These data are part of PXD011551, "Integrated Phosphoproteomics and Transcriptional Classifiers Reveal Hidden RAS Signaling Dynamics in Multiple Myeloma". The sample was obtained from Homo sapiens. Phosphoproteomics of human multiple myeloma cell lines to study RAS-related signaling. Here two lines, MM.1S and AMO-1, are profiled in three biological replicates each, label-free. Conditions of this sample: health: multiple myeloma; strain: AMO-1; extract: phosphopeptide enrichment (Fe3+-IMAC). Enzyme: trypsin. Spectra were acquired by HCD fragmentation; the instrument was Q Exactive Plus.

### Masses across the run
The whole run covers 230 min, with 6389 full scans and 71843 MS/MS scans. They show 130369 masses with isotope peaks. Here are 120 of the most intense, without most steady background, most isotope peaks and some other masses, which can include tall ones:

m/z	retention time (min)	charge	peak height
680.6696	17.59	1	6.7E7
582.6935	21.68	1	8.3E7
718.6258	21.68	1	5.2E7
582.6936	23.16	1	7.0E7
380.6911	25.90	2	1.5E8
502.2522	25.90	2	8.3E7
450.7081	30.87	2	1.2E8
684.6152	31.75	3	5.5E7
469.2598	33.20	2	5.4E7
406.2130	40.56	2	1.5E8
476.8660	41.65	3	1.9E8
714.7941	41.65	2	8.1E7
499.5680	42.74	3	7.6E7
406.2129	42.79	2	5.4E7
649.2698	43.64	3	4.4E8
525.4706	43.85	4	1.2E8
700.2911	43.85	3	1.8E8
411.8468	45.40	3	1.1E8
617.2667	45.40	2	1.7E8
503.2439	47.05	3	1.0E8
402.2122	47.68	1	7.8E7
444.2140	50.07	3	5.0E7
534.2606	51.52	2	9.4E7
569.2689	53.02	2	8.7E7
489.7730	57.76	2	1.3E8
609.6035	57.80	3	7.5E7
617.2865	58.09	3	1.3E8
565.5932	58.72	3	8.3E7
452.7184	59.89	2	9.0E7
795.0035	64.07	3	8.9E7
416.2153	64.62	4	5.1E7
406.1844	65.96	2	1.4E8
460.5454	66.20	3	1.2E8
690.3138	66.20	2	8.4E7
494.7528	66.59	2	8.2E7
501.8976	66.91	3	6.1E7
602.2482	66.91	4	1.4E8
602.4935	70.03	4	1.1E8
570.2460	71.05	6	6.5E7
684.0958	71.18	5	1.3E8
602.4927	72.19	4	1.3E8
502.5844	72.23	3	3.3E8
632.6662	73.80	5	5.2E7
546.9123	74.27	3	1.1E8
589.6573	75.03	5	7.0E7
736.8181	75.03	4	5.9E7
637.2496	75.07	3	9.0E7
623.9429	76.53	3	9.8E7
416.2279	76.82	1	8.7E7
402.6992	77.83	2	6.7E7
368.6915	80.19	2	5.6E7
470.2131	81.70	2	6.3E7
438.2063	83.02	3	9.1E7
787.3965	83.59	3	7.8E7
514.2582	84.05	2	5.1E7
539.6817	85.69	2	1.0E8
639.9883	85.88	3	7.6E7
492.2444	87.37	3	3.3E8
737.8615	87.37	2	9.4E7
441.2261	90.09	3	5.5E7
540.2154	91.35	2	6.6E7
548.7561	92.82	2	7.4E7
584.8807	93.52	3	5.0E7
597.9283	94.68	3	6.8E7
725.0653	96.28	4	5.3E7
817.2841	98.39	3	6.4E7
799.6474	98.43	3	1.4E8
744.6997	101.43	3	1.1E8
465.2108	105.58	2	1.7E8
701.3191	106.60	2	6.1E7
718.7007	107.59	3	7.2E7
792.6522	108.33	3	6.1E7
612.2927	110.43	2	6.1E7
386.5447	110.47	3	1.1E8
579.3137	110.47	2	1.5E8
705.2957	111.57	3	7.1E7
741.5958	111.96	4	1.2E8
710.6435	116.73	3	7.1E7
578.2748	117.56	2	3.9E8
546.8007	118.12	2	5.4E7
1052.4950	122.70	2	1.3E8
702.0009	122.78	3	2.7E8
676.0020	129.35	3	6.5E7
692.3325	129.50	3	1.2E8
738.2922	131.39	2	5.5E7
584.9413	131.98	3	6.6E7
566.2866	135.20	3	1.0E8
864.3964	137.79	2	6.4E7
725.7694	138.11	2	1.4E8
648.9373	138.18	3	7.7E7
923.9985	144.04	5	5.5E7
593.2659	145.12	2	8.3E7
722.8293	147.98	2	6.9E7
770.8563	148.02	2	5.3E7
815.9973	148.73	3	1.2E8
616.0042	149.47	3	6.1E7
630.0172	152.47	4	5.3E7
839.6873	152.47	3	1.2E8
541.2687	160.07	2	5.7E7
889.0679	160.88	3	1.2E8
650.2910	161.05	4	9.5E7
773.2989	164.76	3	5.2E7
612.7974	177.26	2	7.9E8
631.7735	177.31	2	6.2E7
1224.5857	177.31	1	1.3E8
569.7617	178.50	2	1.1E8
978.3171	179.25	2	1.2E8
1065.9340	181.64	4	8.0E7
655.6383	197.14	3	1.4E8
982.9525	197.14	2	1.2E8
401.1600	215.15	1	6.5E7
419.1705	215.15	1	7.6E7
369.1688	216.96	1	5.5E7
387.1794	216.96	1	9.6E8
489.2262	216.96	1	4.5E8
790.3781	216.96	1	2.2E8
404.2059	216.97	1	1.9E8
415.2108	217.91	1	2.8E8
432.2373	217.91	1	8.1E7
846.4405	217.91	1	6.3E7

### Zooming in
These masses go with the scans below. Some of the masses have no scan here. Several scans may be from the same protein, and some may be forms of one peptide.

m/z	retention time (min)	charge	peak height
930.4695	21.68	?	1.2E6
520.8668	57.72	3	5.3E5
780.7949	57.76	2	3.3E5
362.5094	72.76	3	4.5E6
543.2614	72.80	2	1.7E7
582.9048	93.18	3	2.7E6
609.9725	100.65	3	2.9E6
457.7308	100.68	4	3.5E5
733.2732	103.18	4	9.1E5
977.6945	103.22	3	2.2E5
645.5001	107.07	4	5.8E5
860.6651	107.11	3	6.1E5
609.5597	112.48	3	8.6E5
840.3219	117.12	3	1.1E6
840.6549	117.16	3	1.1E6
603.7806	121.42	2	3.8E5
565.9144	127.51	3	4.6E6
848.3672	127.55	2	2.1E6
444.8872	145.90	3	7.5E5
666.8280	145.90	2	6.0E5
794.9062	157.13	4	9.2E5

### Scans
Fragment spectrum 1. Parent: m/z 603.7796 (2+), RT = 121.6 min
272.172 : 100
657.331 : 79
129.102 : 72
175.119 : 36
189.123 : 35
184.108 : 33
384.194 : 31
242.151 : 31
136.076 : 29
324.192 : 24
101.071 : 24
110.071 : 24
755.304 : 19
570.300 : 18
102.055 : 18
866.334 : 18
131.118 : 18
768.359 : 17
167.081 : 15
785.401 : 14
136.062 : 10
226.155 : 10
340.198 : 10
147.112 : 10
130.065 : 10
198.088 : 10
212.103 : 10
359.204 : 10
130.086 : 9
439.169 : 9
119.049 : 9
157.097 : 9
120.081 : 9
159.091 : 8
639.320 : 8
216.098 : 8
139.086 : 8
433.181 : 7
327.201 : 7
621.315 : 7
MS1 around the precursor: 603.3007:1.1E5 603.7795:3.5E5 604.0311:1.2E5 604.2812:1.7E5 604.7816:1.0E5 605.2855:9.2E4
Assignment: [Gln->pyro-Glu]-QVLQSTQS[Phospho]PR
Est. probability: 80%
Alternatives: [Gln->pyro-Glu]-QVLQST[Phospho]QSPR, 15%
Protein: PALM2-AKAP2 fusion protein (PALM2AKAP2, Q9Y2D5)
Peak identities, taking the likeliest candidate:
* 272.172 = y2
* 657.331 = y6-98
* 175.119 = y1
* 324.192 = b3
* 101.071 = immonium Q
* 755.304 = y6
* 570.300 = y5-98
* 866.334 = y7-17
* 439.169 = y3
* 433.181 = y7-18^2+

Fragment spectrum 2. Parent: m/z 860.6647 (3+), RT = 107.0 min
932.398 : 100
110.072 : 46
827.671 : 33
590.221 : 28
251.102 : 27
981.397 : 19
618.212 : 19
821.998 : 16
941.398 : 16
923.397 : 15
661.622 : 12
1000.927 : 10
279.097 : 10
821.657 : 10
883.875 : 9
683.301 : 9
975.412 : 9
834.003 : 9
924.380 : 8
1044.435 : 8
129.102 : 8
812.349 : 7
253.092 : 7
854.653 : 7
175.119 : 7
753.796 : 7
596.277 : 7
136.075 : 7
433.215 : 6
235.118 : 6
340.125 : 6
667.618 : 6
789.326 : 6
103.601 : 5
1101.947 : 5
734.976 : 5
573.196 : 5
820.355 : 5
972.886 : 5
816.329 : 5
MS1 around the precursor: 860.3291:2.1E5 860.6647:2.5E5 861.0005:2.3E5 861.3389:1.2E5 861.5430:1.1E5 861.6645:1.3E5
Assignment: DYSDHPSGGSYRDS[Phospho]YESYGNSR selected as M+1
Est. probability: 75%
Alternatives: DYSDHPSGGS[Phospho]YRDSYESYGNSR selected as M+1, 10%; DYSDHPS[Phospho]GGSYRDSYESYGNSR selected as M+1, 10%
Protein: RNA-binding motif protein, X chromosome (RBMX, P38159) (or a close relative)
Peak identities, taking the likeliest candidate:
* 932.398 = y17-98^2+
* 110.072 = immonium H
* 827.671 = precursor-98^3+
* 590.221 = a5
* 251.102 = a2
* 618.212 = b5
* 1000.927 = y18-98^2+
* 279.097 = b2
* 883.875 = y16-98^2+
* 683.301 = y6
* 975.412 = y8
* 1044.435 = y9-98
* 812.349 = y7
* 253.092 = int DH
* 854.653 = precursor-17^3+
* 175.119 = y1
* 753.796 = b14-98^2+
* 596.277 = y5
* 136.075 = immonium Y
* 433.215 = y4
* 235.118 = int HP
* 340.125 = int SDH
* 1101.947 = y20-98^2+

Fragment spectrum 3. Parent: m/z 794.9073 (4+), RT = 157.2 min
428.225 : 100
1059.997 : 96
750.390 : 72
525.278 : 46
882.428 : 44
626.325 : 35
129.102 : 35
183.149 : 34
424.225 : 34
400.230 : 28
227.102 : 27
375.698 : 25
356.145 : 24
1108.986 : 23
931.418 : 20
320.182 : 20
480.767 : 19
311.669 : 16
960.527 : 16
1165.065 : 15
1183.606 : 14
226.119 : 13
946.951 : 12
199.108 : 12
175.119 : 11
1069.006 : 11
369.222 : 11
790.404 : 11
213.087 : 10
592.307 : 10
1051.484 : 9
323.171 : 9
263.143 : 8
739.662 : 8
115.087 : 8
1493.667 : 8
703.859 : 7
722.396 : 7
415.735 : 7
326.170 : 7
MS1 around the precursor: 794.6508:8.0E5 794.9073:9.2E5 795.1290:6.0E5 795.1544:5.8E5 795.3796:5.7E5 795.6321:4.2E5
Assignment: VKPPPS[Phospho]PTTEGPSLQPDLAPEEAAGTQRPK selected as M+1
Est. probability: 30%
Alternatives: VKPPPSPTTEGPS[Phospho]LQPDLAPEEAAGTQRPK selected as M+1, 10%
Protein: PALM2-AKAP2 fusion protein (PALM2AKAP2, Q9Y2D5), if the peptide is right
Peak identities, taking the likeliest candidate:
* 129.102 = y1-18
* 1183.606 = y11
* 790.404 = y15^2+
* 592.307 = y11^2+

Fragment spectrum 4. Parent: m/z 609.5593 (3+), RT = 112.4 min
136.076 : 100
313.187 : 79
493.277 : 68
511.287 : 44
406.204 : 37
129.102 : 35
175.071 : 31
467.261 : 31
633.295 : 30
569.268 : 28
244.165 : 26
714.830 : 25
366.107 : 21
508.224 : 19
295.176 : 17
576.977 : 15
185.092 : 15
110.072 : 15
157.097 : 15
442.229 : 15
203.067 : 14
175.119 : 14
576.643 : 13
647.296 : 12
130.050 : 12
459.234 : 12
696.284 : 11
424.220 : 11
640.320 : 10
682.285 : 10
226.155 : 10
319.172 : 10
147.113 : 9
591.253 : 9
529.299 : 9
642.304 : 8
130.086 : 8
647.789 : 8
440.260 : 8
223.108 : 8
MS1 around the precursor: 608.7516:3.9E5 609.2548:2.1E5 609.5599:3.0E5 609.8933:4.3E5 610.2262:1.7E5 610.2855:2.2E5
Assignment: DSYS[Phospho]S[Phospho]SRSDLYSSGR
Est. probability: 15%
Alternatives: DSYS[Phospho]SSRS[Phospho]DLYSSGR, 15%; DSYS[Phospho]SS[Phospho]RSDLYSSGR, 15%; DSYSS[Phospho]SRS[Phospho]DLYSSGR, 10%
Protein: RNA-binding motif protein, X chromosome (RBMX, P38159), if the peptide is right
Peak identities, taking the likeliest candidate:
* 136.076 = immonium Y
* 406.204 = y4
* 175.071 = a2
* 569.268 = y5
* 203.067 = b2
* 175.119 = y1
* 682.285 = y12-98^2+
* 319.172 = y3

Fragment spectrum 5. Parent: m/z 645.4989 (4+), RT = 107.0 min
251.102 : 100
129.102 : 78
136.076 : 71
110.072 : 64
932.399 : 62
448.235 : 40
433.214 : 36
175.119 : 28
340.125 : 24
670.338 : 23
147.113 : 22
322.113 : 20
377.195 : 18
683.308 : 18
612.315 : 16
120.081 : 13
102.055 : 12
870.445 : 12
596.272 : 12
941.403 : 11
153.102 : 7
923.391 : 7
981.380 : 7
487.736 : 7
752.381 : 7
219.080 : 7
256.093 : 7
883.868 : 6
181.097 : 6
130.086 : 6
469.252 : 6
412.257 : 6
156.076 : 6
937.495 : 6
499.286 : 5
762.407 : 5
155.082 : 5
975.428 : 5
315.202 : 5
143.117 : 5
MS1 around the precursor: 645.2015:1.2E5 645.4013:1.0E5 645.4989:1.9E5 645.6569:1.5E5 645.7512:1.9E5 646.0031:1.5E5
Assignment: DYSDHPSGGSYRDS[Phospho]YESYGNSR
Est. probability: 30%
Alternatives: DYSDHPS[Phospho]GGSYRDSYESYGNSR, 30%; DYSDHPSGGS[Phospho]YRDSYESYGNSR, 25%
Protein: RNA-binding motif protein, X chromosome (RBMX, P38159) (or a close relative)
Peak identities, taking the likeliest candidate:
* 251.102 = a2
* 136.076 = immonium Y
* 110.072 = immonium H
* 932.399 = y17-98^2+
* 433.214 = y4
* 175.119 = y1
* 340.125 = int SDH
* 322.113 = int SDH-18
* 683.308 = y6
* 102.055 = immonium E
* 596.272 = y5
* 981.380 = y17^2+
* 883.868 = y16-98^2+
* 975.428 = y8

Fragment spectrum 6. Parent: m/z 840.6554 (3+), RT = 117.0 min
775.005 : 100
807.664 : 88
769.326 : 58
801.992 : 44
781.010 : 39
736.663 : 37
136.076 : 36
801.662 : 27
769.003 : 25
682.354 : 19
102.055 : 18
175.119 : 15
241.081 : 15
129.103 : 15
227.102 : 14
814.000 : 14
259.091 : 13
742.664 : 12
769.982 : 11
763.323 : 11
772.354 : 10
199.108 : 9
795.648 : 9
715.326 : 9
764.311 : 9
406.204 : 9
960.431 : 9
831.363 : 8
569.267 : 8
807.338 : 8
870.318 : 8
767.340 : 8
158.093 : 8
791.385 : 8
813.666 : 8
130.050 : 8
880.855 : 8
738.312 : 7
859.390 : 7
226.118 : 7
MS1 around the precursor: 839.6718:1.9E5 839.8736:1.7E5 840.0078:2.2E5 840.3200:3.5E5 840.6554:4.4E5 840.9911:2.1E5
Assignment: no confident match

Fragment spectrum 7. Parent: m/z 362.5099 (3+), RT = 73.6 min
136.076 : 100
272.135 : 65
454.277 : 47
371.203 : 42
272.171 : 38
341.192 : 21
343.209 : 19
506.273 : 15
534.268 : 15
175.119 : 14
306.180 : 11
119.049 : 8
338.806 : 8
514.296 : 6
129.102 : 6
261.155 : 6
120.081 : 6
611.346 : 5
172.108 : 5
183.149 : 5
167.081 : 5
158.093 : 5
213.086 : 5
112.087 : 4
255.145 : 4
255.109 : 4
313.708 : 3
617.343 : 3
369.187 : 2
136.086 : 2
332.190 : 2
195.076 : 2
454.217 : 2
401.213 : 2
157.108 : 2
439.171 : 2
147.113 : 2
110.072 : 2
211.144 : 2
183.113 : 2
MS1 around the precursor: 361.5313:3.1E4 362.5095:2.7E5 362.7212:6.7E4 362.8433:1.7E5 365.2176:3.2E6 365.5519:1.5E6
Assignment: RDVYLS[Phospho]PR
Est. probability: 99%
Protein: RNA-binding motif protein, X chromosome (RBMX, P38159) (or a close relative)
Peak identities:
* 136.076 = immonium Y
* 272.135 = b2
* 454.277 = y4-98
* 371.203 = b3
* 272.171 = y2
* 341.192 = y3-98
* 343.209 = a3
* 506.273 = a4
* 534.268 = b4
* 175.119 = y1
* 158.093 = y1-17
* 112.087 = immonium R-17
* 255.145 = y2-17
* 255.109 = b2-17
* 617.343 = y5-98
* 157.108 = y1-18
* 439.171 = y3

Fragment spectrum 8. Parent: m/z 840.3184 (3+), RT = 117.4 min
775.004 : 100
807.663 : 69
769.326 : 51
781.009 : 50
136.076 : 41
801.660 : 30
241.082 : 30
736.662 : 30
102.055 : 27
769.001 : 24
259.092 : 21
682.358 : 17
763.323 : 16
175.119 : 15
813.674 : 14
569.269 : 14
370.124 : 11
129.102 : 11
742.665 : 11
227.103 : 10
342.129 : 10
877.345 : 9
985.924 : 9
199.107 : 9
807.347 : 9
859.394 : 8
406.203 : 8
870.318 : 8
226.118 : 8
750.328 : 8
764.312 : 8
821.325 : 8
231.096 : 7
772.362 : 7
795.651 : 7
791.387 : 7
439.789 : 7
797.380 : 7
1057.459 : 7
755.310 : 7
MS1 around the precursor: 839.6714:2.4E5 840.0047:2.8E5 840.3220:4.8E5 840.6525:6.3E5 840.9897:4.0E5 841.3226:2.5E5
Assignment: DGYGGSRDS[Phospho]YSSSRS[Phospho]DLYSSGR
Est. probability: 10%
Alternatives: DGYGGSRDS[Phospho]YS[Phospho]SSRSDLYSSGR, 10%; DGYGGSRDS[Phospho]YSS[Phospho]SRSDLYSSGR, 5%; DGYGGSRDS[Phospho]YSSS[Phospho]RSDLYSSGR, 5%
Protein: RNA-binding motif protein, X chromosome (RBMX, P38159), if the peptide is right
Peak identities, taking the likeliest candidate:
* 807.663 = precursor-98^3+
* 136.076 = immonium Y
* 682.358 = y6
* 175.119 = y1
* 569.269 = y5
* 877.345 = b9-98
* 807.347 = y14-98^2+
* 406.203 = y4
* 870.318 = b16-98^2+
* 764.312 = y13-17^2+
* 797.380 = y7

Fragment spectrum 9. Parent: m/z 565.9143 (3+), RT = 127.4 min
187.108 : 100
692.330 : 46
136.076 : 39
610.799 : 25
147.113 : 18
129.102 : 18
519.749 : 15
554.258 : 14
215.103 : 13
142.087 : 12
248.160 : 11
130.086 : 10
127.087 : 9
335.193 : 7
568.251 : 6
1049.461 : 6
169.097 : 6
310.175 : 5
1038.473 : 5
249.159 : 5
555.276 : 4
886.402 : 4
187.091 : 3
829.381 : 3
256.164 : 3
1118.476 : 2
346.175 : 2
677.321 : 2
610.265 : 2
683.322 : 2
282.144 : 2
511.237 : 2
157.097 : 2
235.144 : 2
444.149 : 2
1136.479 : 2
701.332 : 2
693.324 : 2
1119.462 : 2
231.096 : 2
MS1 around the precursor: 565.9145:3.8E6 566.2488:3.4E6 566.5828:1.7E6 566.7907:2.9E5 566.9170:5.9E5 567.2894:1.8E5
Assignment: DVYLS[Phospho]PRDDGYSTK
Est. probability: 99%
Protein: RNA-binding motif protein, X chromosome (RBMX, P38159) (or a close relative)
Peak identities:
* 187.108 = a2
* 692.330 = y12-98^2+
* 136.076 = immonium Y
* 610.799 = y11-98^2+
* 147.113 = y1
* 129.102 = y1-18
* 519.749 = y9^2+
* 554.258 = y10-98^2+
* 215.103 = b2
* 248.160 = y2
* 130.086 = y1-17
* 335.193 = y3
* 555.276 = y5
* 511.237 = y9-17^2+
* 444.149 = int YLS[Phospho]

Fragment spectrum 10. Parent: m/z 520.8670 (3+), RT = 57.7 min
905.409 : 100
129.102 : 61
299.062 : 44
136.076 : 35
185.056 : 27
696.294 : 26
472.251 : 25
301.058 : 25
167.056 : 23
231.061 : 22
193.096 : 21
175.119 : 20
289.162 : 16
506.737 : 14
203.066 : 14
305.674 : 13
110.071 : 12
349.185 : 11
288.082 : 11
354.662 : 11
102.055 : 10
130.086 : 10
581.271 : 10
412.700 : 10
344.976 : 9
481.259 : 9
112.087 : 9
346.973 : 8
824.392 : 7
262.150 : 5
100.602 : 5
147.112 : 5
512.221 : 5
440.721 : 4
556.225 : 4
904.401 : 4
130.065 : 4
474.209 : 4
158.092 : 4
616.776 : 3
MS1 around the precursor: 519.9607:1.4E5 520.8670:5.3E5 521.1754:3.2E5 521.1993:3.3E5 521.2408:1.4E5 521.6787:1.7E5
Assignment: DDGYSTKDS[Phospho]YSSR
Est. probability: 95%
Protein: RNA-binding motif protein, X chromosome (RBMX, P38159) (or a close relative)
Peak identities:
* 136.076 = immonium Y
* 696.294 = y6-98
* 231.061 = b2
* 175.119 = y1
* 506.737 = y9-98^2+
* 203.066 = a2
* 349.185 = y3
* 288.082 = b3
* 581.271 = y5-98
* 412.700 = y7-98^2+
* 112.087 = immonium R-17
* 824.392 = y7-98
* 262.150 = y2
* 512.221 = y8^2+
* 158.092 = y1-17
* 616.776 = y11-98^2+

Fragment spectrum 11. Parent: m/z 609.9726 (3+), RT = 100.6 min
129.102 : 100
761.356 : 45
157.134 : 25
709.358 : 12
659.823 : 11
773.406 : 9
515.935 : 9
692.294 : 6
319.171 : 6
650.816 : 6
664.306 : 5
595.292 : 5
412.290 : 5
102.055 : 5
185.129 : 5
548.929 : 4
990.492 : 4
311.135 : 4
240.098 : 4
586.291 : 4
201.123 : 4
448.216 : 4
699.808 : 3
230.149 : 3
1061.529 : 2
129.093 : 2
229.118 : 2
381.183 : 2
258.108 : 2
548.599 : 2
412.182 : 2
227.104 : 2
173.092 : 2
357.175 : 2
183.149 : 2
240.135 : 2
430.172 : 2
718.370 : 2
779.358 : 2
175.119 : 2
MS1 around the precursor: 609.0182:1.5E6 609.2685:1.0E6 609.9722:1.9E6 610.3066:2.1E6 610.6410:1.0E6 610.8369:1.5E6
Assignment: AIKVEQATKPS[Phospho]FESGR
Est. probability: 99%
Protein: RNA-binding motif protein, X chromosome (RBMX, P38159)
Peak identities:
* 761.356 = y7-98
* 157.134 = a2
* 709.358 = y13-98^2+
* 659.823 = y12-98^2+
* 773.406 = y14-98^2+
* 319.171 = y3
* 664.306 = y6-98
* 595.292 = y5
* 412.290 = b4
* 102.055 = immonium E
* 185.129 = b2
* 990.492 = y9-98
* 240.098 = int EQ-18
* 586.291 = y15^3+
* 201.123 = int VE-28
* 448.216 = y4
* 699.808 = y12-18^2+
* 230.149 = int TK
* 1061.529 = y10-98
* 229.118 = int VE
* 381.183 = y7-98^2+
* 258.108 = int EQ
* 548.599 = y14^3+
* 173.092 = int AT
* 357.175 = int VEQ
* 430.172 = y7^2+
* 175.119 = y1

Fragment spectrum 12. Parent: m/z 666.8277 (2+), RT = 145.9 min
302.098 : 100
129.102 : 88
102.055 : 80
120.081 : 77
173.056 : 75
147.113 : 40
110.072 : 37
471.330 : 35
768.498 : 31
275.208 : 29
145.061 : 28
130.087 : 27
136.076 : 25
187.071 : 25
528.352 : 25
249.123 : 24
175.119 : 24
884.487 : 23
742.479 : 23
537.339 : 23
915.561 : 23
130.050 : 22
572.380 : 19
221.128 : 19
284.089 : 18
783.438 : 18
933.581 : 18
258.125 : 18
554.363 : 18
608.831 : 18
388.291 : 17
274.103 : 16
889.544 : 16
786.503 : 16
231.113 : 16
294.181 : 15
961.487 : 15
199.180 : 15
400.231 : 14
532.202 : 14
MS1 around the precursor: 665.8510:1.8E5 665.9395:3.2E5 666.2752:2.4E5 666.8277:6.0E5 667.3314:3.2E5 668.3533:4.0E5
Assignment: DGEFTLTT[Phospho]LKK
Est. probability: 90%
Alternatives: DGEFTLT[Phospho]TLKK, 5%
Protein: PALM2-AKAP2 fusion protein (PALM2AKAP2, Q9Y2D5)
Peak identities, taking the likeliest candidate:
* 302.098 = b3
* 129.102 = y1-18
* 102.055 = immonium E
* 120.081 = immonium F
* 173.056 = b2
* 147.113 = y1
* 471.330 = y4-98
* 275.208 = y2
* 145.061 = a2
* 130.087 = y1-17
* 187.071 = int GE
* 249.123 = int FT
* 884.487 = y7
* 572.380 = y5-98
* 221.128 = int FT-28
* 284.089 = b3-18
* 783.438 = y6
* 933.581 = y8-98
* 388.291 = y3
* 274.103 = a3
* 786.503 = y7-98
* 231.113 = int FT-18
* 532.202 = b5-18

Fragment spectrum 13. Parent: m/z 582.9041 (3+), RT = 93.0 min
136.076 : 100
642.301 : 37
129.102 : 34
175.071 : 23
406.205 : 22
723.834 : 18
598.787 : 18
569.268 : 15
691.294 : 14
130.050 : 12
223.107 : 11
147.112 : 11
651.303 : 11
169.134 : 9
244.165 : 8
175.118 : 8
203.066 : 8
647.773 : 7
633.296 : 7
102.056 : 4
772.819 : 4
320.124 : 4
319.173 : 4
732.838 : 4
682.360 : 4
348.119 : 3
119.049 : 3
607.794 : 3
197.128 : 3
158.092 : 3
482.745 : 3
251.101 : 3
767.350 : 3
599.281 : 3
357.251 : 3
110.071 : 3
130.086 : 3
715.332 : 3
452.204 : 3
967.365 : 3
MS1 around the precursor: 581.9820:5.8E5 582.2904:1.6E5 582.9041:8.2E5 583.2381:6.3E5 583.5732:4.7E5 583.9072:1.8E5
Assignment: DSYSSSRS[Phospho]DLYSSGR
Est. probability: 35%
Alternatives: DSYSSS[Phospho]RSDLYSSGR, 35%; DSYSS[Phospho]SRSDLYSSGR, 25%
Protein: RNA-binding motif protein, X chromosome (RBMX, P38159)
Peak identities, taking the likeliest candidate:
* 136.076 = immonium Y
* 642.301 = y12-98^2+
* 175.071 = a2
* 406.205 = y4
* 723.834 = y13-98^2+
* 598.787 = y11-98^2+
* 569.268 = y5
* 691.294 = y12^2+
* 223.107 = int SY-28
* 175.118 = y1
* 203.066 = b2
* 647.773 = y11^2+
* 772.819 = y13^2+
* 319.173 = y3
* 682.360 = y6
* 348.119 = b3-18
* 158.092 = y1-17
* 251.101 = int SY
* 767.350 = y14-98^2+
* 967.365 = b9-98

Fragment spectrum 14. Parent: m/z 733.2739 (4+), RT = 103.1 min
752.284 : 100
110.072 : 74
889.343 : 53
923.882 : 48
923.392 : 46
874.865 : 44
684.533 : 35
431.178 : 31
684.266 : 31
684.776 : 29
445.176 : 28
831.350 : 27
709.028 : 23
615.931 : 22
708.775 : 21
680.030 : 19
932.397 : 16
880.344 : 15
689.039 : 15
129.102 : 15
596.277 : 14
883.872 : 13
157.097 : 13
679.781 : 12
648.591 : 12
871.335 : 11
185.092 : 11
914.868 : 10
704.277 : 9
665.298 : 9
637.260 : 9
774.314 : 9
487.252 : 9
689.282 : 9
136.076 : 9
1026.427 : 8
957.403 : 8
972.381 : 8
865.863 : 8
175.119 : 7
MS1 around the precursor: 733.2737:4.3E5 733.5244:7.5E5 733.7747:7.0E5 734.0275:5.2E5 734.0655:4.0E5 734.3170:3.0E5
Assignment: DRDYSDHPSGGSYRDS[Phospho]YES[Phospho]YGNSR
Est. probability: 35%
Alternatives: DRDYSDHPSGGS[Phospho]YRDSYES[Phospho]YGNSR, 25%; DRDYSDHPSGGSY[Phospho]RDSYES[Phospho]YGNSR, 15%; DRDYSDHPSGGSYRDSY[Phospho]ES[Phospho]YGNSR, 5%
Protein: RNA-binding motif protein, X chromosome (RBMX, P38159) (or a close relative), if the peptide is right
Peak identities, taking the likeliest candidate:
* 752.284 = b6
* 110.072 = immonium H
* 889.343 = b7
* 445.176 = b7^2+
* 709.028 = precursor-98^4+ isotope
* 708.775 = precursor-98^4+
* 880.344 = y15-98^2+
* 596.277 = y5
* 157.097 = int PS-28
* 871.335 = b7-18
* 185.092 = int PS
* 665.298 = y6-98
* 637.260 = b5
* 136.076 = immonium Y
* 957.403 = y8-98
* 972.381 = y17-98^2+
* 175.119 = y1

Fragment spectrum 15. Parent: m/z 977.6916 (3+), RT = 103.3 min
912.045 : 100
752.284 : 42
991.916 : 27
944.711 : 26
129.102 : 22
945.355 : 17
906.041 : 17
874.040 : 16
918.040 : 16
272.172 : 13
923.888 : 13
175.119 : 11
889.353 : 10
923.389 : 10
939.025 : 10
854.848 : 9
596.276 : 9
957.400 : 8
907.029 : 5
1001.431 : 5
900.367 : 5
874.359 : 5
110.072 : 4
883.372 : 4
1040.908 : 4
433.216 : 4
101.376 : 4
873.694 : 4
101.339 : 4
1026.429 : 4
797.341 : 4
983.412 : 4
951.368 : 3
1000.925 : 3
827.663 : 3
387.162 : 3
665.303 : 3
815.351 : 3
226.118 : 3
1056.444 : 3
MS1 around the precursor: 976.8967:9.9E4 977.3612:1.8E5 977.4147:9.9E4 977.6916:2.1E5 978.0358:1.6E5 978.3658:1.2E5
Assignment: DRDYSDHPSGGSYRDS[Phospho]YES[Phospho]YGNSR selected as M+1
Est. probability: 75%
Alternatives: DRDYSDHPSGGSYRDSY[Phospho]ES[Phospho]YGNSR selected as M+1, 5%
Protein: RNA-binding motif protein, X chromosome (RBMX, P38159) (or a close relative)
Peak identities, taking the likeliest candidate:
* 752.284 = b6
* 944.711 = precursor-98^3+
* 175.119 = y1
* 889.353 = b7
* 939.025 = y23^3+
* 854.848 = b15^2+
* 596.276 = y5
* 957.400 = y8-98
* 110.072 = immonium H
* 1040.908 = y18-98^2+
* 433.216 = y4
* 797.341 = b14^2+
* 387.162 = b3
* 665.303 = y6-98

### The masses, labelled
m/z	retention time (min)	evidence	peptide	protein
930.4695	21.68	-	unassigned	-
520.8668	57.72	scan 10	DDGYSTKDS[Phospho]YSSR	RBMX (or a close relative)
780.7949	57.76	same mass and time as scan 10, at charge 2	DDGYSTKDS[Phospho]YSSR	RBMX (or a close relative)
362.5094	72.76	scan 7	RDVYLS[Phospho]PR	RBMX (or a close relative)
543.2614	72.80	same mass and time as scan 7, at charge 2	RDVYLS[Phospho]PR	RBMX (or a close relative)
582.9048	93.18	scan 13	DSYSSSRS[Phospho]DLYSSGR (site uncertain)	RBMX
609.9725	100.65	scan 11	AIKVEQATKPS[Phospho]FESGR	RBMX
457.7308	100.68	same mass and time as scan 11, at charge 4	AIKVEQATKPS[Phospho]FESGR	RBMX
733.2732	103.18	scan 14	DRDYSDHPSGGSYRDS[Phospho]YES[Phospho]YGNSR (only a guess)	RBMX (or a close relative), if the peptide is right
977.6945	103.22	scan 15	DRDYSDHPSGGSYRDS[Phospho]YES[Phospho]YGNSR selected as M+1 (site uncertain)	RBMX (or a close relative)
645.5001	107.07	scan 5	DYSDHPSGGSYRDS[Phospho]YESYGNSR (site uncertain)	RBMX (or a close relative)
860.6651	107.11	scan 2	DYSDHPSGGSYRDS[Phospho]YESYGNSR selected as M+1 (site uncertain)	RBMX (or a close relative)
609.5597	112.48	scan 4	DSYS[Phospho]S[Phospho]SRSDLYSSGR (only a guess)	RBMX, if the peptide is right
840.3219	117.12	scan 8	DGYGGSRDS[Phospho]YSSSRS[Phospho]DLYSSGR (only a guess)	RBMX, if the peptide is right
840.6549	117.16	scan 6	unassigned	-
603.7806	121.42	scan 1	[Gln->pyro-Glu]-QVLQSTQS[Phospho]PR (site uncertain)	PALM2AKAP2
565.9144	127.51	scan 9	DVYLS[Phospho]PRDDGYSTK	RBMX (or a close relative)
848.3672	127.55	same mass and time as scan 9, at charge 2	DVYLS[Phospho]PRDDGYSTK	RBMX (or a close relative)
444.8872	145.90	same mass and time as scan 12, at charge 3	DGEFTLTT[Phospho]LKK (site uncertain)	PALM2AKAP2
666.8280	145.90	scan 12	DGEFTLTT[Phospho]LKK (site uncertain)	PALM2AKAP2
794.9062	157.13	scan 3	VKPPPS[Phospho]PTTEGPSLQPDLAPEEAAGTQRPK selected as M+1 (only a guess)	PALM2AKAP2, if the peptide is right

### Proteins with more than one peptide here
- Scans 1 and 12: 2 peptides of PALM2-AKAP2 fusion protein (PALM2AKAP2, Q9Y2D5). These scans cover residues 396-406 and 972-981 of its 1103 residues. Scan 3 may belong here too.
- Scans 2, 5, 7, 9, 10, 11, 13 and 15: 7 peptides of RNA-binding motif protein, X chromosome (RBMX, P38159). These scans cover residues 78-93, 203-223, 269-292 and 325-339 of its 391 residues. 5 of the peptides could also come from a close relative. Scans 4, 8 and 14 may belong here too.